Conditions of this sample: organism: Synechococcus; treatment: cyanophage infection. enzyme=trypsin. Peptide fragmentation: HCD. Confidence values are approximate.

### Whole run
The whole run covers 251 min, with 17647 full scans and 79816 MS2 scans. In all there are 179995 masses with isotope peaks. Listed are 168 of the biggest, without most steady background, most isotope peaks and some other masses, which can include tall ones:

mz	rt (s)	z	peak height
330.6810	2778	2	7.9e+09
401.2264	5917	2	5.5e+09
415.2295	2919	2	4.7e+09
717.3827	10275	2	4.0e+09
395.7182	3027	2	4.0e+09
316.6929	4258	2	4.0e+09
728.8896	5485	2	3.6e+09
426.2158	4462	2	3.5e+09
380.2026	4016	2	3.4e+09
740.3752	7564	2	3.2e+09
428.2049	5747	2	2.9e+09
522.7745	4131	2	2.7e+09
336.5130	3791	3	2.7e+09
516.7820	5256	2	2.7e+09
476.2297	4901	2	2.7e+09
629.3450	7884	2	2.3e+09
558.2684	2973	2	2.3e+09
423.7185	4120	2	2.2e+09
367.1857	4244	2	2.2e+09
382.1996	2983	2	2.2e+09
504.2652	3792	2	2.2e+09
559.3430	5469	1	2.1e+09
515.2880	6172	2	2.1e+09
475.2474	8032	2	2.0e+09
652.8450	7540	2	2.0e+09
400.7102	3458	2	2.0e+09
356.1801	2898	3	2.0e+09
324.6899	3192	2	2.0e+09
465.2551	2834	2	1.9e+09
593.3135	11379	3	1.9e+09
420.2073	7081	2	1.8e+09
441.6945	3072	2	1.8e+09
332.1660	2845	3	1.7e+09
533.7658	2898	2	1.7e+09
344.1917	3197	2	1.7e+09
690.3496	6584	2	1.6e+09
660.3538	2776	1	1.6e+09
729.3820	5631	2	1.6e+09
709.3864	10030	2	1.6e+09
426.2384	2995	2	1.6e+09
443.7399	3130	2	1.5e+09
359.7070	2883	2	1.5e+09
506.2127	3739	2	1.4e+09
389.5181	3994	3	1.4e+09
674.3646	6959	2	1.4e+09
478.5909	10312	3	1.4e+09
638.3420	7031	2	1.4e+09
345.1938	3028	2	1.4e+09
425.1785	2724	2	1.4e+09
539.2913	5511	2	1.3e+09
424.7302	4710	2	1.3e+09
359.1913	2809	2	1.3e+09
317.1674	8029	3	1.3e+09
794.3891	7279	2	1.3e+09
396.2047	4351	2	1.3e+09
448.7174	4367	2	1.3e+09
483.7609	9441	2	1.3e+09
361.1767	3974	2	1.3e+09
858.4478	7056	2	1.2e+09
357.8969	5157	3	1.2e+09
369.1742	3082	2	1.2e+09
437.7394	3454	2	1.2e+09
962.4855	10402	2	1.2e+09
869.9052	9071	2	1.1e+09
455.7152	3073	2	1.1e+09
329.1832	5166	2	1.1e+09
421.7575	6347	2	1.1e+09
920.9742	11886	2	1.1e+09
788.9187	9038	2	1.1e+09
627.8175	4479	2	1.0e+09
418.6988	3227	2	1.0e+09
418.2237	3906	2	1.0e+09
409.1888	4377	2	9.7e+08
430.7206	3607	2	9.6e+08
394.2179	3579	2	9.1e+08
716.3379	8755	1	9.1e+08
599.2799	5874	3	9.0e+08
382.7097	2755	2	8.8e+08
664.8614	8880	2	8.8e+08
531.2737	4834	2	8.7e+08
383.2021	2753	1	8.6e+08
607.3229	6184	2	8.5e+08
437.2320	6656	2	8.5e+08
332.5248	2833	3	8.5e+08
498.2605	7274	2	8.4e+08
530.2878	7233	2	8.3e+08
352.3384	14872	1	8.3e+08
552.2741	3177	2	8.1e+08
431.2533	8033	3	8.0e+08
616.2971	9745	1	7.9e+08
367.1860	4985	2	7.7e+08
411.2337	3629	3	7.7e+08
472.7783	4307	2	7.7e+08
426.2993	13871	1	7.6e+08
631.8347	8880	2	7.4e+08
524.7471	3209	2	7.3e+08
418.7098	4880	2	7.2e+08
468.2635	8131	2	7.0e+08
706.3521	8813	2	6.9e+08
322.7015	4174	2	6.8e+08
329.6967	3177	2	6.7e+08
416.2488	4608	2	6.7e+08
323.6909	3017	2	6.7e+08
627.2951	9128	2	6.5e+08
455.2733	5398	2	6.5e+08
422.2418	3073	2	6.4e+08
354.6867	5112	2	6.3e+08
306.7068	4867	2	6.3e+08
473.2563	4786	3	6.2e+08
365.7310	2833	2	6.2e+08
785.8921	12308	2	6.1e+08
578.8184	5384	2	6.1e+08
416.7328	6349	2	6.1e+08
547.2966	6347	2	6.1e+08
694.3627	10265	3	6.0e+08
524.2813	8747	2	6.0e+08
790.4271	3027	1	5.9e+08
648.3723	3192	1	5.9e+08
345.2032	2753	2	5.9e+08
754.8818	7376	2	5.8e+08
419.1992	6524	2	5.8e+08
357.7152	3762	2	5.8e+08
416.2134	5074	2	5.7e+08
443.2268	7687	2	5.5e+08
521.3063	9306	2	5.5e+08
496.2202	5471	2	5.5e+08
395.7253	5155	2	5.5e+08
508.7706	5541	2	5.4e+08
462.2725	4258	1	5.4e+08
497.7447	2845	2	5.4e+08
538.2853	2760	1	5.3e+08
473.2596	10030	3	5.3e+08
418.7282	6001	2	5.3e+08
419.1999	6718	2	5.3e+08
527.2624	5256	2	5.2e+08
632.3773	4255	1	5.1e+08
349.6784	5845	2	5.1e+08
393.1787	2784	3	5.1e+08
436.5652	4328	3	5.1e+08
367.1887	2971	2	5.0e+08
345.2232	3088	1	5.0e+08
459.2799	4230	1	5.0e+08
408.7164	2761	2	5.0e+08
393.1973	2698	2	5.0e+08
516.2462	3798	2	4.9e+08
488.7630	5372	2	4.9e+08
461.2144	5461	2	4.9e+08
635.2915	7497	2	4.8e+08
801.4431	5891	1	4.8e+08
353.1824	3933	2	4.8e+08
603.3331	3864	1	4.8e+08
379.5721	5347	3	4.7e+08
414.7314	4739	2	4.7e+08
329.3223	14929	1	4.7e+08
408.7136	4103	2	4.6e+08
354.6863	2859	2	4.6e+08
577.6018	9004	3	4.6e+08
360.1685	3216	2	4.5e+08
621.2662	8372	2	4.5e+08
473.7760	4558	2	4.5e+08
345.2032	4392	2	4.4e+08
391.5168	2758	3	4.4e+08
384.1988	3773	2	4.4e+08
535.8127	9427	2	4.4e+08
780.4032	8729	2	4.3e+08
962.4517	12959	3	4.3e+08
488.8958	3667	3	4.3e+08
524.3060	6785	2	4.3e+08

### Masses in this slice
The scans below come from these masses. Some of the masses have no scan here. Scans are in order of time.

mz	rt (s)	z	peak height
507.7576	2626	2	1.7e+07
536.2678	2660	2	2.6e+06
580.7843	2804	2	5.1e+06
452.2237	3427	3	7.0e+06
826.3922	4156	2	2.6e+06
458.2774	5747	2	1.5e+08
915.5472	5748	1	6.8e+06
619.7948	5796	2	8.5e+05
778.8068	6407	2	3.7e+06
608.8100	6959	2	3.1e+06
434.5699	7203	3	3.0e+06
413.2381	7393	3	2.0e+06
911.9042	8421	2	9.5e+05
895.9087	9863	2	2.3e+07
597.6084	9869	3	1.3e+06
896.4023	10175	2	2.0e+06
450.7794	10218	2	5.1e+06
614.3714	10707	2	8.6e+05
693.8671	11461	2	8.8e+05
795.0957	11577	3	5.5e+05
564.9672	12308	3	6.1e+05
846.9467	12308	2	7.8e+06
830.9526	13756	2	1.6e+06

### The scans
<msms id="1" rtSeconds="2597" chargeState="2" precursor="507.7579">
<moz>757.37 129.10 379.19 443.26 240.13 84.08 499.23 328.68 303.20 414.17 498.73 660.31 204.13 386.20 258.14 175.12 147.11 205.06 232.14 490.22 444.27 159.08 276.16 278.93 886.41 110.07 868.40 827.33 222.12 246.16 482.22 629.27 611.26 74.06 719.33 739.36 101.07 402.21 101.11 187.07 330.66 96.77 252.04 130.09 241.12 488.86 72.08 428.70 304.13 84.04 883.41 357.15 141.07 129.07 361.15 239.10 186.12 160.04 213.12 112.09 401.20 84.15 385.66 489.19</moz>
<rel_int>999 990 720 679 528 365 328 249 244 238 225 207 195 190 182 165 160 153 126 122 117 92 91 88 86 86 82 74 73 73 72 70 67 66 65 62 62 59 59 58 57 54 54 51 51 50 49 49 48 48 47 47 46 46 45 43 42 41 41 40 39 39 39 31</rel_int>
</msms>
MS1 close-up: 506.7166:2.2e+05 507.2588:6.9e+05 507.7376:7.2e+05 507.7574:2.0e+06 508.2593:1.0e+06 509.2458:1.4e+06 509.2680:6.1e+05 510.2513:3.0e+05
Candidate sequences:
* KEPPASEEK	0.99
Assigned peaks: 757.37 -> y(7), 129.10 -> y(1)-H2O, 379.19 -> y(7)++, 240.13 -> b(2)-H2O, 84.08 -> immonium K-NH3, 660.31 -> y(6), 258.14 -> b(2), 147.11 -> y(1), 276.16 -> y(2), 886.41 -> y(8), 868.40 -> b(8), 482.22 -> int PPASE, 739.36 -> b(7), 101.11 -> a(1), 330.66 -> y(6)++, 130.09 -> y(1)-NH3, 241.12 -> b(2)-NH3, 84.04 -> immonium E-H2O

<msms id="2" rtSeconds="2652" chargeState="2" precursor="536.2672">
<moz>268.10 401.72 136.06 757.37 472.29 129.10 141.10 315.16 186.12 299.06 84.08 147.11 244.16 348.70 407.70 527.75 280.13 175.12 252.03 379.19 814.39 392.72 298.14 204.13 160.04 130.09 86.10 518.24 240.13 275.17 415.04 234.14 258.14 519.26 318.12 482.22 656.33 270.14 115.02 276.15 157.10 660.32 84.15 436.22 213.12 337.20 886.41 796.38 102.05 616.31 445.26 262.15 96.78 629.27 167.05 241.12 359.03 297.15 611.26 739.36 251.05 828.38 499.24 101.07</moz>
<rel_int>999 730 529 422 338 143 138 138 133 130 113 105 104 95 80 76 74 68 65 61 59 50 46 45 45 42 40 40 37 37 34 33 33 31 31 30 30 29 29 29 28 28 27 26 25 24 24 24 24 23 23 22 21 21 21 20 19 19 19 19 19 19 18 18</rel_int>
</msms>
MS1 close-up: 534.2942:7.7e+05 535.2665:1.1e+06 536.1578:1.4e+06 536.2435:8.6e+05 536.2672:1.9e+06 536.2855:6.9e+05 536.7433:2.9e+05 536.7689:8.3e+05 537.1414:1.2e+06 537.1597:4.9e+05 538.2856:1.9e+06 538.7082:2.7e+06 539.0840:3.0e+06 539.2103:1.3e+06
Relative to scan 1, this peptide measures about 57.02 Da heavier. The peaks in common include scan 1's y(1), y(2), y(6), y(7), y(7)++ and y(8). Shifted by that mass: scan 1's b(2) to 315.16, b(7) to 796.38.
Candidate sequences:
* K[Carbamidomethyl]EPPASEEK	0.80
* [Carbamidomethyl]-KEPPASEEK	0.10
Assigned peaks under the best match: 757.37 -> y(7), 129.10 -> y(1)-H2O, 315.16 -> b(2), 84.08 -> immonium K-NH3, 147.11 -> y(1), 527.75 -> precursor-NH3++, 379.19 -> y(7)++, 298.14 -> b(2)-NH3, 130.09 -> y(1)-NH3, 258.14 -> y(2)-H2O, 276.15 -> y(2), 660.32 -> y(6), 886.41 -> y(8), 796.38 -> b(7), 102.05 -> immonium E, 297.15 -> b(2)-H2O, 739.36 -> y(7)-H2O

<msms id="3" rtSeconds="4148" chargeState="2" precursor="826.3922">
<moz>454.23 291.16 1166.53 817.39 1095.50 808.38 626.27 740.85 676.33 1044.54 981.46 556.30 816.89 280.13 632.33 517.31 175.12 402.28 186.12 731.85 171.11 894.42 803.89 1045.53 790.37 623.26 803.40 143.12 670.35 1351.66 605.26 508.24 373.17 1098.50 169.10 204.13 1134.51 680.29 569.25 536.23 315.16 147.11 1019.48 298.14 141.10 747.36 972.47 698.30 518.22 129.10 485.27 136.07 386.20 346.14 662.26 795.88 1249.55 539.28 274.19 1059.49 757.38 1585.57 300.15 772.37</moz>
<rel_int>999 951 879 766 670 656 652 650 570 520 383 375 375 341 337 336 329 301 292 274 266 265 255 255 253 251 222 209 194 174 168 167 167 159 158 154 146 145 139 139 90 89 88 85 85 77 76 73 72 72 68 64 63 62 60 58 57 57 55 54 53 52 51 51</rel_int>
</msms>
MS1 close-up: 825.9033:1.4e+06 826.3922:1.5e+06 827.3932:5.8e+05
Candidate sequences:
* AVEK[Carboxymethyl]ANSFDDDKVR	0.75
* none of these	0.25
Assigned peaks: 1166.53 -> y(10), 817.39 -> precursor-H2O++, 1095.50 -> y(9), 981.46 -> y(8), 632.33 -> y(5), 517.31 -> y(4), 175.12 -> y(1), 402.28 -> y(3), 171.11 -> b(2), 894.42 -> y(7), 143.12 -> a(2), 747.36 -> y(6), 539.28 -> b(5)-H2O, 274.19 -> y(2), 300.15 -> b(3)

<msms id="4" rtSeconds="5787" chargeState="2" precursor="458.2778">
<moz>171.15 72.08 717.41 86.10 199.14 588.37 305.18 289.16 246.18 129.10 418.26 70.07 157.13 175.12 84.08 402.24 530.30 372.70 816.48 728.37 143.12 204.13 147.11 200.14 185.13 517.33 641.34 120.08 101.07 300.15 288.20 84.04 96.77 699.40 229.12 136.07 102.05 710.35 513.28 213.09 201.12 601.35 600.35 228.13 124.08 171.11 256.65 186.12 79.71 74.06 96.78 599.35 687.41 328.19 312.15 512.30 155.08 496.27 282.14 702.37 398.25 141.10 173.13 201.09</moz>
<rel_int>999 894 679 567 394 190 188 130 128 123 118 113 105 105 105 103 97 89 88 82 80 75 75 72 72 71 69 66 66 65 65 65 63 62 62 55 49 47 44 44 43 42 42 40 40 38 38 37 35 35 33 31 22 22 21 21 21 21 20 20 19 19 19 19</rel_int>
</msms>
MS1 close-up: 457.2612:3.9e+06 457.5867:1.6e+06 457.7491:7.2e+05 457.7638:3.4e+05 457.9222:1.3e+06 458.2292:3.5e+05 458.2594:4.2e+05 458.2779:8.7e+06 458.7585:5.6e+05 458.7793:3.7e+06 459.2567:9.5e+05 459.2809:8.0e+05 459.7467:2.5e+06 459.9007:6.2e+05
Candidate sequences:
* VVEAVLTGK	0.99
Assigned peaks: 171.15 -> a(2), 72.08 -> immonium V, 717.41 -> y(7), 86.10 -> immonium L/I, 199.14 -> b(2), 588.37 -> y(6), 305.18 -> y(3), 129.10 -> y(1)-H2O, 418.26 -> y(4), 84.08 -> immonium K-NH3, 816.48 -> y(8), 143.12 -> int AV-CO, 204.13 -> y(2), 147.11 -> y(1), 517.33 -> y(5), 84.04 -> immonium E-H2O, 699.40 -> y(7)-H2O, 229.12 -> int VE, 102.05 -> immonium E, 201.12 -> y(4)-NH3++, 171.11 -> int AV, 186.12 -> y(2)-H2O, 74.06 -> immonium T, 328.19 -> b(3), 201.09 -> int EA

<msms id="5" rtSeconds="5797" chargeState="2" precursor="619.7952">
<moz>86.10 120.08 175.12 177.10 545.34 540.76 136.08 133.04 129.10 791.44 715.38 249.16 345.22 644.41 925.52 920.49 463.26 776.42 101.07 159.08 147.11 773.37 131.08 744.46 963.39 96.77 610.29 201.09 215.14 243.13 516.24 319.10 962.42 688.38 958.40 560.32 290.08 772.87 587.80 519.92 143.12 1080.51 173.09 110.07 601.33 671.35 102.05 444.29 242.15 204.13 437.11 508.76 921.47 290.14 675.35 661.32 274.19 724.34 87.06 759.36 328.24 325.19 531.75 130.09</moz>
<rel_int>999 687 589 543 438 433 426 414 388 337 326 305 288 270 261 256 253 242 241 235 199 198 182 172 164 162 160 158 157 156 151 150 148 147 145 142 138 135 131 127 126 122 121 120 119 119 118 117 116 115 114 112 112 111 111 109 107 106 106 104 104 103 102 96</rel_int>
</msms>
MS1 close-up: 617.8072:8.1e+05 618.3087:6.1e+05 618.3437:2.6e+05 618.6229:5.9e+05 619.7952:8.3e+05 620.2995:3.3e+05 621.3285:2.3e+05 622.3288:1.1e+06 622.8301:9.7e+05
Candidate sequences:
* SAC[Carbamidomethyl]EM[Oxidation]VTVAVR	0.99
Assigned peaks: 175.12 -> y(1), 545.34 -> y(5), 540.76 -> y(9)++, 133.04 -> immonium C(cam), 791.44 -> y(7), 345.22 -> y(3), 644.41 -> y(6), 920.49 -> y(8), 159.08 -> b(2), 131.08 -> a(2), 319.10 -> b(3), 587.80 -> precursor-CH4SO++, 1080.51 -> y(9), 102.05 -> immonium E, 444.29 -> y(4), 437.11 -> int C[Carbamidomethyl]EM[Oxidation], 508.76 -> y(9)-CH4SO++, 274.19 -> y(2), 531.75 -> y(9)-H2O++

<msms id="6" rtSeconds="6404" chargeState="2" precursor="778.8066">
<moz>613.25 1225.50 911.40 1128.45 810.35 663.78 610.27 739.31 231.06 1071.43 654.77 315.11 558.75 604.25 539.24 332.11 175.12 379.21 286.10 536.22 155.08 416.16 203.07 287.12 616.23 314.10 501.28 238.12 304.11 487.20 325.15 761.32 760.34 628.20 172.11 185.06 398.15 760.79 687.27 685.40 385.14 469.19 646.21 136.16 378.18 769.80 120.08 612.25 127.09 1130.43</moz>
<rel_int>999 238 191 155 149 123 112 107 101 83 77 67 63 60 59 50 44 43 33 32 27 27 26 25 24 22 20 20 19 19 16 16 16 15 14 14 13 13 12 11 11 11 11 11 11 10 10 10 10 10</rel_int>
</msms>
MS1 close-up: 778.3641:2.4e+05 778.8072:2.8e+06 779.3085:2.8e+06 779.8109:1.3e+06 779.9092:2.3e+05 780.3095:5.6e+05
Candidate sequences:
* DDTPGC[Carbamidomethyl]TAEAC[Carbamidomethyl]GFR	0.99
Assigned peaks: 613.25 -> y(11)++, 1225.50 -> y(11), 911.40 -> y(8), 1128.45 -> y(10), 810.35 -> y(7), 663.78 -> y(12)++, 610.27 -> y(5), 739.31 -> y(6), 1071.43 -> y(9), 654.77 -> y(12)-H2O++, 315.11 -> int PGC[Carbamidomethyl], 604.25 -> y(11)-H2O++, 539.24 -> y(4), 332.11 -> b(3), 379.21 -> y(3), 536.22 -> y(9)++, 416.16 -> int TPGC[Carbamidomethyl], 616.23 -> int PGC[Carbamidomethyl]TAE, 314.10 -> b(3)-H2O, 304.11 -> a(3), 487.20 -> int PGC[Carbamidomethyl]TA, 628.20 -> b(6)-H2O, 646.21 -> b(6), 769.80 -> precursor-H2O++

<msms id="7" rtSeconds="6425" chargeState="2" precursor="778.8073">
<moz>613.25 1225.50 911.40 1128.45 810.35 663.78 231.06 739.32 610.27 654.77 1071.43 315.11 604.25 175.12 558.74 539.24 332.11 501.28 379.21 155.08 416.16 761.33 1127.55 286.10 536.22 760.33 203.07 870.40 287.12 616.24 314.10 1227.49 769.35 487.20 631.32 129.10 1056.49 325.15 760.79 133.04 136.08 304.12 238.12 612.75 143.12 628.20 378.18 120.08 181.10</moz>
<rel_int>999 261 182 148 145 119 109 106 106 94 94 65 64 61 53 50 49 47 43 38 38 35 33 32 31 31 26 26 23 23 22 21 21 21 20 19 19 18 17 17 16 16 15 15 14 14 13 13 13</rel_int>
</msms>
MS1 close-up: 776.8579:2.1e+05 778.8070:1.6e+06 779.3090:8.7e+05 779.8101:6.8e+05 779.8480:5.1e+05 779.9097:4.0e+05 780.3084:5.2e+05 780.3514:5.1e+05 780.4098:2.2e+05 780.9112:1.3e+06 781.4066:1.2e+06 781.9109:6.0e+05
The same precursor as scan 6 and at about the same time. The peaks in common include that scan's y(7), y(8), y(9), y(9)++, y(10), y(11), y(11)++ and y(12)++.
Candidate sequences:
* DDTPGC[Carbamidomethyl]TAEAC[Carbamidomethyl]GFR	0.99
Assigned peaks: 613.25 -> y(11)++, 1225.50 -> y(11), 911.40 -> y(8), 1128.45 -> y(10), 810.35 -> y(7), 663.78 -> y(12)++, 231.06 -> b(2), 739.32 -> y(6), 610.27 -> y(5), 654.77 -> y(12)-H2O++, 1071.43 -> y(9), 315.11 -> int PGC[Carbamidomethyl], 604.25 -> y(11)-H2O++, 175.12 -> y(1), 539.24 -> y(4), 332.11 -> b(3), 379.21 -> y(3), 416.16 -> int TPGC[Carbamidomethyl], 536.22 -> y(9)++, 203.07 -> a(2), 616.24 -> int PGC[Carbamidomethyl]TAE, 314.10 -> b(3)-H2O, 487.20 -> int PGC[Carbamidomethyl]TA, 304.12 -> a(3), 628.20 -> b(6)-H2O, 120.08 -> immonium F

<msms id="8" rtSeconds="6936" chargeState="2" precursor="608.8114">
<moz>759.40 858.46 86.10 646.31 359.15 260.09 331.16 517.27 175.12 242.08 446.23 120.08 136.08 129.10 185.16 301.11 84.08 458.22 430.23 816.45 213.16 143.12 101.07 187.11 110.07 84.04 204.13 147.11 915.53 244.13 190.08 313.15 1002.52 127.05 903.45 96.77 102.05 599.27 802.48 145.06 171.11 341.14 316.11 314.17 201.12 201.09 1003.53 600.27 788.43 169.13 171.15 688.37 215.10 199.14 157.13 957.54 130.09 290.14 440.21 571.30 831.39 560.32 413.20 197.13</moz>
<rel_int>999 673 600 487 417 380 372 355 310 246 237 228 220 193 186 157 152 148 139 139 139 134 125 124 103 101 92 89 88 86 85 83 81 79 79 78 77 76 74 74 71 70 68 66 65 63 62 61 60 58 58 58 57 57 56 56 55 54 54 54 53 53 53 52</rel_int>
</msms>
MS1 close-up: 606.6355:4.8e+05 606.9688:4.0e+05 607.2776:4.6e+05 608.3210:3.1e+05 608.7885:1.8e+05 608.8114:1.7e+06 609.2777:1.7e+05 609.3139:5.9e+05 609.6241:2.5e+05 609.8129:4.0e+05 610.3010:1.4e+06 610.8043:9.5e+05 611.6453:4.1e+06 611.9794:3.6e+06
Candidate sequences:
* GSDVVLEAGVDR	0.99
Assigned peaks: 759.40 -> y(7), 858.46 -> y(8), 86.10 -> immonium L/I, 646.31 -> y(6), 359.15 -> b(4), 260.09 -> b(3), 331.16 -> a(4), 517.27 -> y(5), 175.12 -> y(1), 242.08 -> b(3)-H2O, 446.23 -> y(4), 185.16 -> int VL-CO, 458.22 -> b(5), 430.23 -> a(5), 213.16 -> int VL, 187.11 -> int DV-CO, 84.04 -> immonium E-H2O, 127.05 -> b(2)-H2O, 102.05 -> immonium E, 145.06 -> b(2), 341.14 -> b(4)-H2O, 314.17 -> int DVV, 201.09 -> int EA, 171.15 -> int VV-CO, 215.10 -> int DV, 199.14 -> int VV, 290.14 -> y(2), 440.21 -> b(5)-H2O, 571.30 -> b(6)

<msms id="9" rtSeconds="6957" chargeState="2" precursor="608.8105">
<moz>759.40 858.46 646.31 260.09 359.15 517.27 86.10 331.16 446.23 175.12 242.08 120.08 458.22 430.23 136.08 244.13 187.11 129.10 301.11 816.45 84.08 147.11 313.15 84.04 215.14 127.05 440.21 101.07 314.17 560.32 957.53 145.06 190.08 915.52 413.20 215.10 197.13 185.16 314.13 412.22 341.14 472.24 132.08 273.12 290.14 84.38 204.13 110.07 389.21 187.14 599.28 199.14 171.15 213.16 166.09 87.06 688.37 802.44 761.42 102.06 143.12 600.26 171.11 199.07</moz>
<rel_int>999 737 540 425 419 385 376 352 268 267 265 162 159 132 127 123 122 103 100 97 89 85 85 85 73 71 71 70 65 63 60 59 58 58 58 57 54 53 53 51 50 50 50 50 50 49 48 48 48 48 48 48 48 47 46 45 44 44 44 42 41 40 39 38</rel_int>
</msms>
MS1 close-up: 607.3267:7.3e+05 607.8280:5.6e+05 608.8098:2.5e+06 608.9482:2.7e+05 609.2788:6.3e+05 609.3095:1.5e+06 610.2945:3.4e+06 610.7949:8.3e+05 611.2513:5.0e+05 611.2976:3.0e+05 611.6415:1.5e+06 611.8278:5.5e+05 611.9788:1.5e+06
The same precursor as scan 8 and at about the same time. Recurring here: that scan's b(5), y(1), y(2), y(4), y(5), y(6), y(7) and y(8).
Candidate sequences:
* GSDVVLEAGVDR	0.99
Assigned peaks: 759.40 -> y(7), 858.46 -> y(8), 646.31 -> y(6), 260.09 -> b(3), 359.15 -> b(4), 517.27 -> y(5), 86.10 -> immonium L/I, 331.16 -> a(4), 446.23 -> y(4), 175.12 -> y(1), 242.08 -> b(3)-H2O, 458.22 -> b(5), 430.23 -> a(5), 187.11 -> int DV-CO, 84.04 -> immonium E-H2O, 127.05 -> b(2)-H2O, 440.21 -> b(5)-H2O, 314.17 -> int DVV, 957.53 -> y(9), 145.06 -> b(2), 215.10 -> int DV, 185.16 -> int VL-CO, 341.14 -> b(4)-H2O, 273.12 -> y(2)-NH3, 290.14 -> y(2), 389.21 -> y(3), 199.14 -> int VV, 171.15 -> int VV-CO, 213.16 -> int VL, 102.06 -> immonium E

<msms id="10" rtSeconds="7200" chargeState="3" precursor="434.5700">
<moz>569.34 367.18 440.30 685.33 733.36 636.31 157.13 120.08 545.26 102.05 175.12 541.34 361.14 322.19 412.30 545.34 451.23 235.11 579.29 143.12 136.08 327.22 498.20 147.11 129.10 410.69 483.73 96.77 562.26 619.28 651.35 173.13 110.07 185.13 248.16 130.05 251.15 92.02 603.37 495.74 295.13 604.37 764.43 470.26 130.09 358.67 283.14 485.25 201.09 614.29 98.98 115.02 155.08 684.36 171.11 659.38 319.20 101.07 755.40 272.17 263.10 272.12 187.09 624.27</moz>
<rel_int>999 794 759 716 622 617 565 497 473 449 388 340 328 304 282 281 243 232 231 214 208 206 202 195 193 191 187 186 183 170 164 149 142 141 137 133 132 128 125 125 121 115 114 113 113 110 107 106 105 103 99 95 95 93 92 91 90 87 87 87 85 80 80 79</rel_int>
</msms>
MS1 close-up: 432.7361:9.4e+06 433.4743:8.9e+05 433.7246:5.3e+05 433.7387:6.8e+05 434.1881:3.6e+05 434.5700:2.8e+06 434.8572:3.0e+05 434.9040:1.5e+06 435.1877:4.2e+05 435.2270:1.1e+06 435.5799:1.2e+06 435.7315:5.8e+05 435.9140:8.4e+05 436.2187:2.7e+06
Candidate sequences:
* RLGLEPGQEFR	0.99
Assigned peaks: 569.34 -> b(5), 367.18 -> y(6)++, 440.30 -> b(4), 733.36 -> y(6), 636.31 -> y(5), 120.08 -> immonium F, 102.05 -> immonium E, 175.12 -> y(1), 541.34 -> a(5), 322.19 -> y(2), 412.30 -> a(4), 451.23 -> y(3), 579.29 -> y(4), 143.12 -> int LG-CO, 327.22 -> b(3), 562.26 -> y(4)-NH3, 619.28 -> y(5)-NH3, 651.35 -> precursor++, 358.67 -> y(6)-NH3++, 283.14 -> int PGQ, 155.08 -> int PG, 171.11 -> int LG, 101.07 -> immonium Q

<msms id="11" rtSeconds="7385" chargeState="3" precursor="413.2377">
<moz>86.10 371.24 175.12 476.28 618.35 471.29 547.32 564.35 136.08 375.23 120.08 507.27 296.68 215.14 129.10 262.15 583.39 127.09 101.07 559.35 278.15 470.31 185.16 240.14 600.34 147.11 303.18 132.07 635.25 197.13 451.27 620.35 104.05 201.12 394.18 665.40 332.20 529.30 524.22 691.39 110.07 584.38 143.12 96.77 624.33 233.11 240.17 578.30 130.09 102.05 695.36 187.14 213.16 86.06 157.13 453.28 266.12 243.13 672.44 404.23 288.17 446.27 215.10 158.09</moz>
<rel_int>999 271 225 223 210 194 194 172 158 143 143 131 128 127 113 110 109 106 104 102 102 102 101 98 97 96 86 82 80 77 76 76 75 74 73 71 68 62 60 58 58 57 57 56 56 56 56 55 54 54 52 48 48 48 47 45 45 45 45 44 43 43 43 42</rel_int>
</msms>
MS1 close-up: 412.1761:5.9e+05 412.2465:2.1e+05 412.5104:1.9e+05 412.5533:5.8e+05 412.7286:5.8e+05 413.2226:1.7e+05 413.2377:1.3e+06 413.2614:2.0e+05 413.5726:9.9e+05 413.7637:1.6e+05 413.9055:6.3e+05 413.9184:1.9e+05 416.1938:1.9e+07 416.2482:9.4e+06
Candidate sequences:
* GAHQLLAATLSR	0.99
Assigned peaks: 86.10 -> immonium L/I, 175.12 -> y(1), 476.28 -> y(4), 618.35 -> y(6), 547.32 -> y(5), 375.23 -> y(3), 507.27 -> b(5), 215.14 -> int TL, 262.15 -> y(2), 101.07 -> a(2), 600.34 -> y(6)-H2O, 197.13 -> int TL-H2O, 620.35 -> b(6), 201.12 -> int LS, 394.18 -> b(4), 529.30 -> y(5)-H2O, 691.39 -> b(7), 110.07 -> immonium H, 187.14 -> int TL-CO, 266.12 -> b(3), 158.09 -> y(1)-NH3

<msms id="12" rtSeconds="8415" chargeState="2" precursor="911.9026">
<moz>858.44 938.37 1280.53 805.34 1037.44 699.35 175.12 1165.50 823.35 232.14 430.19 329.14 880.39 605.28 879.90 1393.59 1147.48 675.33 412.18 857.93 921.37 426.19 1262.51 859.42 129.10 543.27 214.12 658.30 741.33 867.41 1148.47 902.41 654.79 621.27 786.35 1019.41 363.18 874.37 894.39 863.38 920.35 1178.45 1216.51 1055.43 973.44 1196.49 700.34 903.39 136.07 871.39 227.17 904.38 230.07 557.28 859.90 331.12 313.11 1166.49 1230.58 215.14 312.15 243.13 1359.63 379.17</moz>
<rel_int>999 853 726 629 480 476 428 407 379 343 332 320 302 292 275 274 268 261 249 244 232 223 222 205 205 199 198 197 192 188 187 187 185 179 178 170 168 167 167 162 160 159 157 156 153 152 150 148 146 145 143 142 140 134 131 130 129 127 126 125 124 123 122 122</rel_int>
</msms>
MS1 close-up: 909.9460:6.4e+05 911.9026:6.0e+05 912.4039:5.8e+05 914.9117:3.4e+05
Candidate sequences:
* VNDTLDQVDW[Dioxidation]NQMGR	0.90
Assigned peaks: 938.37 -> y(7), 1280.53 -> y(10), 805.34 -> y(13)++, 1037.44 -> y(8), 175.12 -> y(1), 1165.50 -> y(9), 823.35 -> y(6), 232.14 -> y(2), 430.19 -> b(4), 329.14 -> b(3), 605.28 -> y(5), 1393.59 -> y(11), 1147.48 -> y(9)-H2O, 412.18 -> b(4)-H2O, 921.37 -> y(7)-NH3, 1262.51 -> y(10)-H2O, 543.27 -> b(5), 214.12 -> b(2), 658.30 -> b(6), 867.41 -> b(8)-H2O, 1148.47 -> y(9)-NH3, 786.35 -> b(7), 1019.41 -> y(8)-H2O, 363.18 -> y(3), 920.35 -> y(7)-H2O, 903.39 -> precursor-NH3++, 230.07 -> int ND, 331.12 -> int NDT, 313.11 -> int NDT-H2O, 215.14 -> int TL

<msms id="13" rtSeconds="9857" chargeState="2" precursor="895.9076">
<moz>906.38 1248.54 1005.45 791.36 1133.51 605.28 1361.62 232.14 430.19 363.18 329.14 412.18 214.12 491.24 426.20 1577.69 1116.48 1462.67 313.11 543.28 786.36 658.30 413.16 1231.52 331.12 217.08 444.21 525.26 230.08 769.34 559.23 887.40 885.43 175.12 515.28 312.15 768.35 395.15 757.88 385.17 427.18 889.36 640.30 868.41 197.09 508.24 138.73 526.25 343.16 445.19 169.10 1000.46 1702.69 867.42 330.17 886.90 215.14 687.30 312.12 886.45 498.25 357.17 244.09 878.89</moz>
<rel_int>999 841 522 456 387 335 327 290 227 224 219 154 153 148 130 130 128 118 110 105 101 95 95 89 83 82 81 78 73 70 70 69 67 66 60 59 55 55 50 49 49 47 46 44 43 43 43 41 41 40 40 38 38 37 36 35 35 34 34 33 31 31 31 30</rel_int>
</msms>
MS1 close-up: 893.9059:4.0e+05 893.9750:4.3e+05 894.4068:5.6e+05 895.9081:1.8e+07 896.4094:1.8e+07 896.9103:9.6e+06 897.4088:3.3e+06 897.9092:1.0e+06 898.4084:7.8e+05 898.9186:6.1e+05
Against scan 12, this peptide measures about 31.99 Da lighter. The peaks in common include scan 12's b(4), b(5), b(6), b(7), y(1), y(2), y(3) and y(5). Moved by the same mass: that scan's y(6) to 791.36, y(7) to 906.38, y(8) to 1005.45, y(9) to 1133.51, y(10) to 1248.54.
Candidate sequences:
* VNDTLDQVDWNQMGR	0.99
Assigned peaks: 906.38 -> y(7), 1248.54 -> y(10), 1005.45 -> y(8), 791.36 -> y(6), 1133.51 -> y(9), 605.28 -> y(5), 1361.62 -> y(11), 232.14 -> y(2), 430.19 -> b(4), 363.18 -> y(3), 329.14 -> b(3), 412.18 -> b(4)-H2O, 214.12 -> b(2), 491.24 -> y(4), 1577.69 -> y(13), 1116.48 -> y(9)-NH3, 1462.67 -> y(12), 313.11 -> int NDT-H2O, 543.28 -> b(5), 786.36 -> b(7), 658.30 -> b(6), 413.16 -> b(4)-NH3, 1231.52 -> y(10)-NH3, 331.12 -> int NDT, 217.08 -> int DT, 444.21 -> int NDTL, 525.26 -> b(5)-H2O, 230.08 -> int ND, 769.34 -> b(7)-NH3, 887.40 -> precursor-NH3++, 885.43 -> b(8), 175.12 -> y(1), 515.28 -> a(5), 312.15 -> int DTL-H2O, 768.35 -> b(7)-H2O, 889.36 -> y(7)-NH3, 640.30 -> b(6)-H2O, 868.41 -> b(8)-NH3, 197.09 -> b(2)-NH3, 526.25 -> b(5)-NH3, 343.16 -> int DQV, 445.19 -> int DTLD, 1000.46 -> b(9), 867.42 -> b(8)-H2O, 330.17 -> int DTL, 886.90 -> precursor-H2O++, 215.14 -> int TL, 312.12 -> b(3)-NH3, 357.17 -> int LDQ, 244.09 -> int DQ

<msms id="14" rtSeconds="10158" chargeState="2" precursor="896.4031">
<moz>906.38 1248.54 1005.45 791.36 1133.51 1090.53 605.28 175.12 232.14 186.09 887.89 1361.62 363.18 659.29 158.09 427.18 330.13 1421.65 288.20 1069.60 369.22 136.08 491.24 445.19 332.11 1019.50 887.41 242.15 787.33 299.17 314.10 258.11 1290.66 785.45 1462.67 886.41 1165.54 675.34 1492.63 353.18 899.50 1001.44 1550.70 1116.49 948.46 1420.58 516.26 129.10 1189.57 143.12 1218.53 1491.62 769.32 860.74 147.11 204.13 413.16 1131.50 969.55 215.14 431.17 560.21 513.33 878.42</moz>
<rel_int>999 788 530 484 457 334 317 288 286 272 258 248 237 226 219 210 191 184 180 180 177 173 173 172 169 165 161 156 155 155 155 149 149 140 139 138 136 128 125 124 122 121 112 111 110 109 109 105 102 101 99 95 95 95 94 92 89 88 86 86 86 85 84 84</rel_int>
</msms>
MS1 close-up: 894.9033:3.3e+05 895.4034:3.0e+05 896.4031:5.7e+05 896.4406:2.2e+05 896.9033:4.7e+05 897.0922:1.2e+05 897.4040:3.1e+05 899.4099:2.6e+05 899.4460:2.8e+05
Against scan 13, this peptide measures about 0.99 Da heavier. Recurring here: scan 13's y(5), y(6), y(7), y(8), y(9), y(10), y(11) and y(12). Moved by the same mass: that scan's b(3) to 330.13, b(4) to 431.17, b(6) to 659.29, b(7) to 787.33, b(8) to 886.41.
Candidate sequences:
* VN[Deamidated]DTLDQVDWNQMGR	0.98
Assigned peaks: 906.38 -> y(7), 1248.54 -> y(10), 1005.45 -> y(8), 791.36 -> y(6), 1133.51 -> y(9), 605.28 -> y(5), 175.12 -> y(1), 232.14 -> y(2), 887.89 -> precursor-NH3++, 1361.62 -> y(11), 363.18 -> y(3), 659.29 -> b(6), 158.09 -> y(1)-NH3, 330.13 -> b(3), 491.24 -> y(4), 445.19 -> int N[Deamidated]DTL, 332.11 -> int N[Deamidated]DT, 787.33 -> b(7), 314.10 -> int N[Deamidated]DT-H2O, 1462.67 -> y(12), 886.41 -> b(8), 1001.44 -> b(9), 1116.49 -> y(9)-NH3, 769.32 -> b(7)-H2O, 413.16 -> b(4)-H2O, 215.14 -> int TL, 431.17 -> b(4)

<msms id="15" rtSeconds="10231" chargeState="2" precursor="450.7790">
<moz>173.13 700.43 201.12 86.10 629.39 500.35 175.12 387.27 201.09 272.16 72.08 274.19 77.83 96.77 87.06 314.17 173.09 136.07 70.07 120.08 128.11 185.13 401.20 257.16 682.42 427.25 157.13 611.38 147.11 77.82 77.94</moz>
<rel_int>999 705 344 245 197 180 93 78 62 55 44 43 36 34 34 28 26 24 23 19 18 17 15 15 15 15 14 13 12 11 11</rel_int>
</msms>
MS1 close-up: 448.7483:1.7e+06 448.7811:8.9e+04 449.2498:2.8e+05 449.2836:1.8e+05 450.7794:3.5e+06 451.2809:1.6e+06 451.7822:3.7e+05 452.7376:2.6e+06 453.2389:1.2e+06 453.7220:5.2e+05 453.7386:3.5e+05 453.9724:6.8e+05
Candidate sequences:
* SLAELLVR	0.99
Assigned peaks: 173.13 -> a(2), 700.43 -> y(6), 201.12 -> b(2), 86.10 -> immonium L/I, 629.39 -> y(5), 500.35 -> y(4), 175.12 -> y(1), 387.27 -> y(3), 201.09 -> int AE, 272.16 -> b(3), 72.08 -> immonium V, 274.19 -> y(2), 314.17 -> int LAE, 173.09 -> int AE-CO, 185.13 -> int LA, 401.20 -> b(4), 257.16 -> y(2)-NH3, 682.42 -> y(6)-H2O, 427.25 -> int LAEL, 157.13 -> int LA-CO, 611.38 -> y(5)-H2O

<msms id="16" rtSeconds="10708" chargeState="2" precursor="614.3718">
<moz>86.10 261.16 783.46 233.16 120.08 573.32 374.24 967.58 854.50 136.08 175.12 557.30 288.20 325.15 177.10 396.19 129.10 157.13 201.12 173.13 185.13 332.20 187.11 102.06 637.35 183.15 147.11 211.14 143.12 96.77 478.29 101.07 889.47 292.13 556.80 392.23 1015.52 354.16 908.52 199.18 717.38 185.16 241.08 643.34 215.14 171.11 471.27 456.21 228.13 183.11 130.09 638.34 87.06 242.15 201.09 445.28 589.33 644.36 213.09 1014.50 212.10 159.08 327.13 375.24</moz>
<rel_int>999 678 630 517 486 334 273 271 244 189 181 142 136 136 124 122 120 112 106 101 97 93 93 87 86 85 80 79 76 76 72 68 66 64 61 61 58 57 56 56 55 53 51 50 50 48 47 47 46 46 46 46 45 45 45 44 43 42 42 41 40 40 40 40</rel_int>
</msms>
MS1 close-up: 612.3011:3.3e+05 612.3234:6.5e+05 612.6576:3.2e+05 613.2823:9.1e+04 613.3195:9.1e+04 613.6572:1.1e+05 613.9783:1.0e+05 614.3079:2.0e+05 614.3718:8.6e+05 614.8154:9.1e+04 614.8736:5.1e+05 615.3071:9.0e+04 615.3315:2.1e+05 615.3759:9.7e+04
Candidate sequences:
* IFLAPLPVETK	0.99
Assigned peaks: 86.10 -> immonium L/I, 261.16 -> b(2), 783.46 -> y(7), 233.16 -> a(2), 120.08 -> immonium F, 573.32 -> y(5), 374.24 -> b(3), 967.58 -> y(9), 854.50 -> y(8), 129.10 -> y(1)-H2O, 157.13 -> int LA-CO, 185.13 -> int LA, 332.20 -> int FLA, 102.06 -> immonium E, 183.15 -> int PL-CO, 147.11 -> y(1), 211.14 -> int PL, 392.23 -> y(7)++, 130.09 -> y(1)-NH3, 445.28 -> b(4)

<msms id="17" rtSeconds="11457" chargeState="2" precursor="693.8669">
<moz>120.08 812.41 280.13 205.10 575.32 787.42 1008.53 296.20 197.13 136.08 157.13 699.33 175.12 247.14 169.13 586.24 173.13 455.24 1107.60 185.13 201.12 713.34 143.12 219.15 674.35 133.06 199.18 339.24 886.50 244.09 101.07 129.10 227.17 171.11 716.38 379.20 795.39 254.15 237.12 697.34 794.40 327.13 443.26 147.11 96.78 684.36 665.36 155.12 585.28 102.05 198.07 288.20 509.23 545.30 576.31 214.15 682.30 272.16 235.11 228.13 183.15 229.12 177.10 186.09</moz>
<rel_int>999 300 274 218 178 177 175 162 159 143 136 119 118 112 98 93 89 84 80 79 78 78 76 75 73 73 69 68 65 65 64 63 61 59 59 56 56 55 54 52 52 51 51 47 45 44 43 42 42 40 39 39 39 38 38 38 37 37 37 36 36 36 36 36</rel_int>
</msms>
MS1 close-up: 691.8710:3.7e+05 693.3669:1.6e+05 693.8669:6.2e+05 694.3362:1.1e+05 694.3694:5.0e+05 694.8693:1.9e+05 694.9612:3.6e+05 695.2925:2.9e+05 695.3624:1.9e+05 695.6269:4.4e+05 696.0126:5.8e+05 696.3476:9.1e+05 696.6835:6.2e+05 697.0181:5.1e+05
Candidate sequences:
* LIDQDQVPVVFGG	0.99
Assigned peaks: 120.08 -> immonium F, 812.41 -> b(7), 280.13 -> y(3), 205.10 -> int FG, 575.32 -> y(6), 1008.53 -> b(9), 296.20 -> int VPV, 197.13 -> int VP, 247.14 -> int VF, 169.13 -> int VP-CO, 1107.60 -> b(10), 201.12 -> int ID-CO, 713.34 -> b(6), 219.15 -> int VF-CO, 133.06 -> y(2), 199.18 -> a(2), 244.09 -> int DQ, 101.07 -> immonium Q, 227.17 -> b(2), 379.20 -> y(4), 795.39 -> b(7)-NH3, 794.40 -> b(7)-H2O, 443.26 -> int PVVF, 585.28 -> b(5), 228.13 -> int QV, 229.12 -> int ID, 177.10 -> int FG-CO

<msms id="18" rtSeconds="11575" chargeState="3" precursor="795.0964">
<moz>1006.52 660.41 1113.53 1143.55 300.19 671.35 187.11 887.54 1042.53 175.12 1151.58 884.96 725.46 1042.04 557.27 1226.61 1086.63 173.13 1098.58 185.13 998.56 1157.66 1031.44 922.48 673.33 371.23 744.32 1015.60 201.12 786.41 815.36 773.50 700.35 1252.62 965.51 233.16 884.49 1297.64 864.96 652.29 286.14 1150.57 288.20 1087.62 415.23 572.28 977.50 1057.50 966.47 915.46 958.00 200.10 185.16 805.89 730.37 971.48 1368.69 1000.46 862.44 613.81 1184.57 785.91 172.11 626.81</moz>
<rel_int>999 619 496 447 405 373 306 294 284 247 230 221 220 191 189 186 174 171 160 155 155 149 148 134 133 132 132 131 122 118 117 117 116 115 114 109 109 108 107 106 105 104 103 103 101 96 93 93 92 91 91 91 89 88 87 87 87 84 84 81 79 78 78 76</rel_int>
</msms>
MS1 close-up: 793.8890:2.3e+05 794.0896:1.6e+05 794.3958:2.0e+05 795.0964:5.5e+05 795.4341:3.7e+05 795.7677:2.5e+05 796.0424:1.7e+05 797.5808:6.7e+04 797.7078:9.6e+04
Candidate sequences:
* IFSTQDHAAAAIAAQNIPVFAVK	0.90
Assigned peaks: 660.41 -> y(6), 1113.53 -> b(11), 300.19 -> y(3)-NH3, 887.54 -> y(8), 557.27 -> b(11)++, 1226.61 -> b(12), 1086.63 -> y(10), 998.56 -> y(9)-NH3, 1157.66 -> y(11), 1015.60 -> y(9), 773.50 -> y(7), 233.16 -> a(2), 1297.64 -> b(13), 415.23 -> int PVFA, 805.89 -> b(16)++, 1368.69 -> b(14), 862.44 -> b(17)++, 613.81 -> b(12)++

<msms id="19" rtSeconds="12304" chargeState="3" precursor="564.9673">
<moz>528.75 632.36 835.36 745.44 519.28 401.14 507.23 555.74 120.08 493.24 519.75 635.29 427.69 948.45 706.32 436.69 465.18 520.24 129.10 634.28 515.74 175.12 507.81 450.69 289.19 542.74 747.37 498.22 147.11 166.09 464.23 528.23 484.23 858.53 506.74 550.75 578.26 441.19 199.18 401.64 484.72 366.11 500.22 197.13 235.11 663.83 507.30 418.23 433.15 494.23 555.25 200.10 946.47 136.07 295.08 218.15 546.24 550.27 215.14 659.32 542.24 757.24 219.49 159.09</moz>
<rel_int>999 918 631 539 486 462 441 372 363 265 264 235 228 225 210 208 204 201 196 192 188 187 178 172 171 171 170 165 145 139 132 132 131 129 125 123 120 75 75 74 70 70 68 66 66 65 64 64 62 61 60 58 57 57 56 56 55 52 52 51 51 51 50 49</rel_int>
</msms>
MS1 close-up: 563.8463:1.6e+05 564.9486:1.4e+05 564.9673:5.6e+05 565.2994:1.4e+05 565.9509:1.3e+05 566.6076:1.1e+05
Candidate sequences:
* M[Oxidation]M[Oxidation]AVLGAELILTEAAK	0.99
Assigned peaks: 632.36 -> y(6), 835.36 -> b(8), 745.44 -> y(7), 519.28 -> y(5), 635.29 -> b(6), 948.45 -> b(9), 706.32 -> b(7), 465.18 -> b(4), 129.10 -> y(1)-H2O, 289.19 -> y(3), 147.11 -> y(1), 858.53 -> y(8), 578.26 -> b(5), 366.11 -> b(3), 418.23 -> y(4), 295.08 -> b(2), 218.15 -> y(2), 550.27 -> a(5)

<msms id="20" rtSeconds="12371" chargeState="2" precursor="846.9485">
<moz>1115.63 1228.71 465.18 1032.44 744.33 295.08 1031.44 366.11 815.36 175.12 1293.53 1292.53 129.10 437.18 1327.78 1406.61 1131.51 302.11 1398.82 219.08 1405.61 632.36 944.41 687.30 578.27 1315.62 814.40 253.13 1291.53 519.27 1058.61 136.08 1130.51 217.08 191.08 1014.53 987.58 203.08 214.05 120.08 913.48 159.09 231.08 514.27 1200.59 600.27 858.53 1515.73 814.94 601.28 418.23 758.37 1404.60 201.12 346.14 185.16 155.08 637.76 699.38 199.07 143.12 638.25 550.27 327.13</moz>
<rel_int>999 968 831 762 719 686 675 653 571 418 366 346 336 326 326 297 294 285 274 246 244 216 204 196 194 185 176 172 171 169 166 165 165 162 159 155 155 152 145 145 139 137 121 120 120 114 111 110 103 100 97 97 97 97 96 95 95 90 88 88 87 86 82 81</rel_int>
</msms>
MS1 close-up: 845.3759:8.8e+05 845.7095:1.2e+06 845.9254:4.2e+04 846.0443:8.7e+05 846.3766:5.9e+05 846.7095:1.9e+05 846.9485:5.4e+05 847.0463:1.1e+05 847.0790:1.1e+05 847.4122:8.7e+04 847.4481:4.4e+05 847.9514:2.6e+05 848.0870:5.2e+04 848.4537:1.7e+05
Same neutral mass as scan 19, at another charge. Shared peaks include that scan's b(2), b(3), b(4), b(5), y(4), y(5), y(6) and y(8).
Candidate sequences:
* M[Oxidation]M[Oxidation]AVLGAELILTEAAK	0.99
Assigned peaks: 1115.63 -> y(11), 1228.71 -> y(12), 465.18 -> b(4), 295.08 -> b(2), 366.11 -> b(3), 129.10 -> y(1)-H2O, 1327.78 -> y(13), 302.11 -> b(3)-CH4SO, 1398.82 -> y(14), 632.36 -> y(6), 578.27 -> b(5), 519.27 -> y(5), 1058.61 -> y(10), 987.58 -> y(9), 231.08 -> b(2)-CH4SO, 858.53 -> y(8), 418.23 -> y(4), 201.12 -> y(2)-NH3, 550.27 -> a(5)

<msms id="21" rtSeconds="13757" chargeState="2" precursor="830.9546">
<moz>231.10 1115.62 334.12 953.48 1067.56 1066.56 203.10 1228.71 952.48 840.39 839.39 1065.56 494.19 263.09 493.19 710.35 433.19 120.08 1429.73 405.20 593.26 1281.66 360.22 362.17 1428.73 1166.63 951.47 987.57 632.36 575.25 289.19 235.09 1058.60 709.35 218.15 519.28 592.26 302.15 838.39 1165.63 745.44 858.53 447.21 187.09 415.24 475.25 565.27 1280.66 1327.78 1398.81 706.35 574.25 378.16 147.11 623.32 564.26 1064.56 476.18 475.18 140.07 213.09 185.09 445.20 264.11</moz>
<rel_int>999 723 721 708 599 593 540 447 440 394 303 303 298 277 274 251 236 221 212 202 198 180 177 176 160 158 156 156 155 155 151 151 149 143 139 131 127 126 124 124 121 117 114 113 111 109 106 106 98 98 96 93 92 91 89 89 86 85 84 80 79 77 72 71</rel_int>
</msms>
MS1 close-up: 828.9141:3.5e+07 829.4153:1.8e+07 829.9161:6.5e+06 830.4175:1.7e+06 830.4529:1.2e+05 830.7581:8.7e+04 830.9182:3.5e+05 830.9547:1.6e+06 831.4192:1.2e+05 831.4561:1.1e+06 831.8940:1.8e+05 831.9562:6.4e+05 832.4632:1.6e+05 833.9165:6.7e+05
Compared with scan 19, this peptide measures about 31.99 Da lighter. The peaks in common include that scan's y(1), y(2), y(3), y(5), y(6), y(7) and y(8). Moved by the same mass: scan 19's b(2) to 263.09, b(3) to 334.12, b(4) to 433.19.
Candidate sequences:
* MMAVLGAELILTEAAK	0.99
Assigned peaks: 1115.62 -> y(11), 334.12 -> b(3), 1228.71 -> y(12), 263.09 -> b(2), 433.19 -> b(4), 405.20 -> a(4), 987.57 -> y(9), 632.36 -> y(6), 289.19 -> y(3), 235.09 -> a(2), 1058.60 -> y(10), 218.15 -> y(2), 519.28 -> y(5), 302.15 -> int MAV, 745.44 -> y(7), 858.53 -> y(8), 415.24 -> int MAVL, 1327.78 -> y(13), 1398.81 -> y(14), 147.11 -> y(1)

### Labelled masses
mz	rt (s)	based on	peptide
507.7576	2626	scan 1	KEPPASEEK
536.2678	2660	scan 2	K[Carbamidomethyl]EPPASEEK (site uncertain)
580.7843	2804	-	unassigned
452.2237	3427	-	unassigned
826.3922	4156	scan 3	AVEK[Carboxymethyl]ANSFDDDKVR (uncertain)
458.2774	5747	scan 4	VVEAVLTGK
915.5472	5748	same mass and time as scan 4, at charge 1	VVEAVLTGK
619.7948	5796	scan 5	SAC[Carbamidomethyl]EM[Oxidation]VTVAVR
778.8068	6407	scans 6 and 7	DDTPGC[Carbamidomethyl]TAEAC[Carbamidomethyl]GFR
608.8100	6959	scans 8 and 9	GSDVVLEAGVDR
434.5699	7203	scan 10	RLGLEPGQEFR
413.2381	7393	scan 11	GAHQLLAATLSR
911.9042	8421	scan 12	VNDTLDQVDW[Dioxidation]NQMGR
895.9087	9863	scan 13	VNDTLDQVDWNQMGR
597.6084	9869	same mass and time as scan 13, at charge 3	VNDTLDQVDWNQMGR
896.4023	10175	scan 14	VN[Deamidated]DTLDQVDWNQMGR
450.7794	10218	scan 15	SLAELLVR
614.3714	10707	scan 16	IFLAPLPVETK
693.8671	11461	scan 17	LIDQDQVPVVFGG
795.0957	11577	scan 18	IFSTQDHAAAAIAAQNIPVFAVK
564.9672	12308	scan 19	M[Oxidation]M[Oxidation]AVLGAELILTEAAK
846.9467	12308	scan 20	M[Oxidation]M[Oxidation]AVLGAELILTEAAK
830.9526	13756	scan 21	MMAVLGAELILTEAAK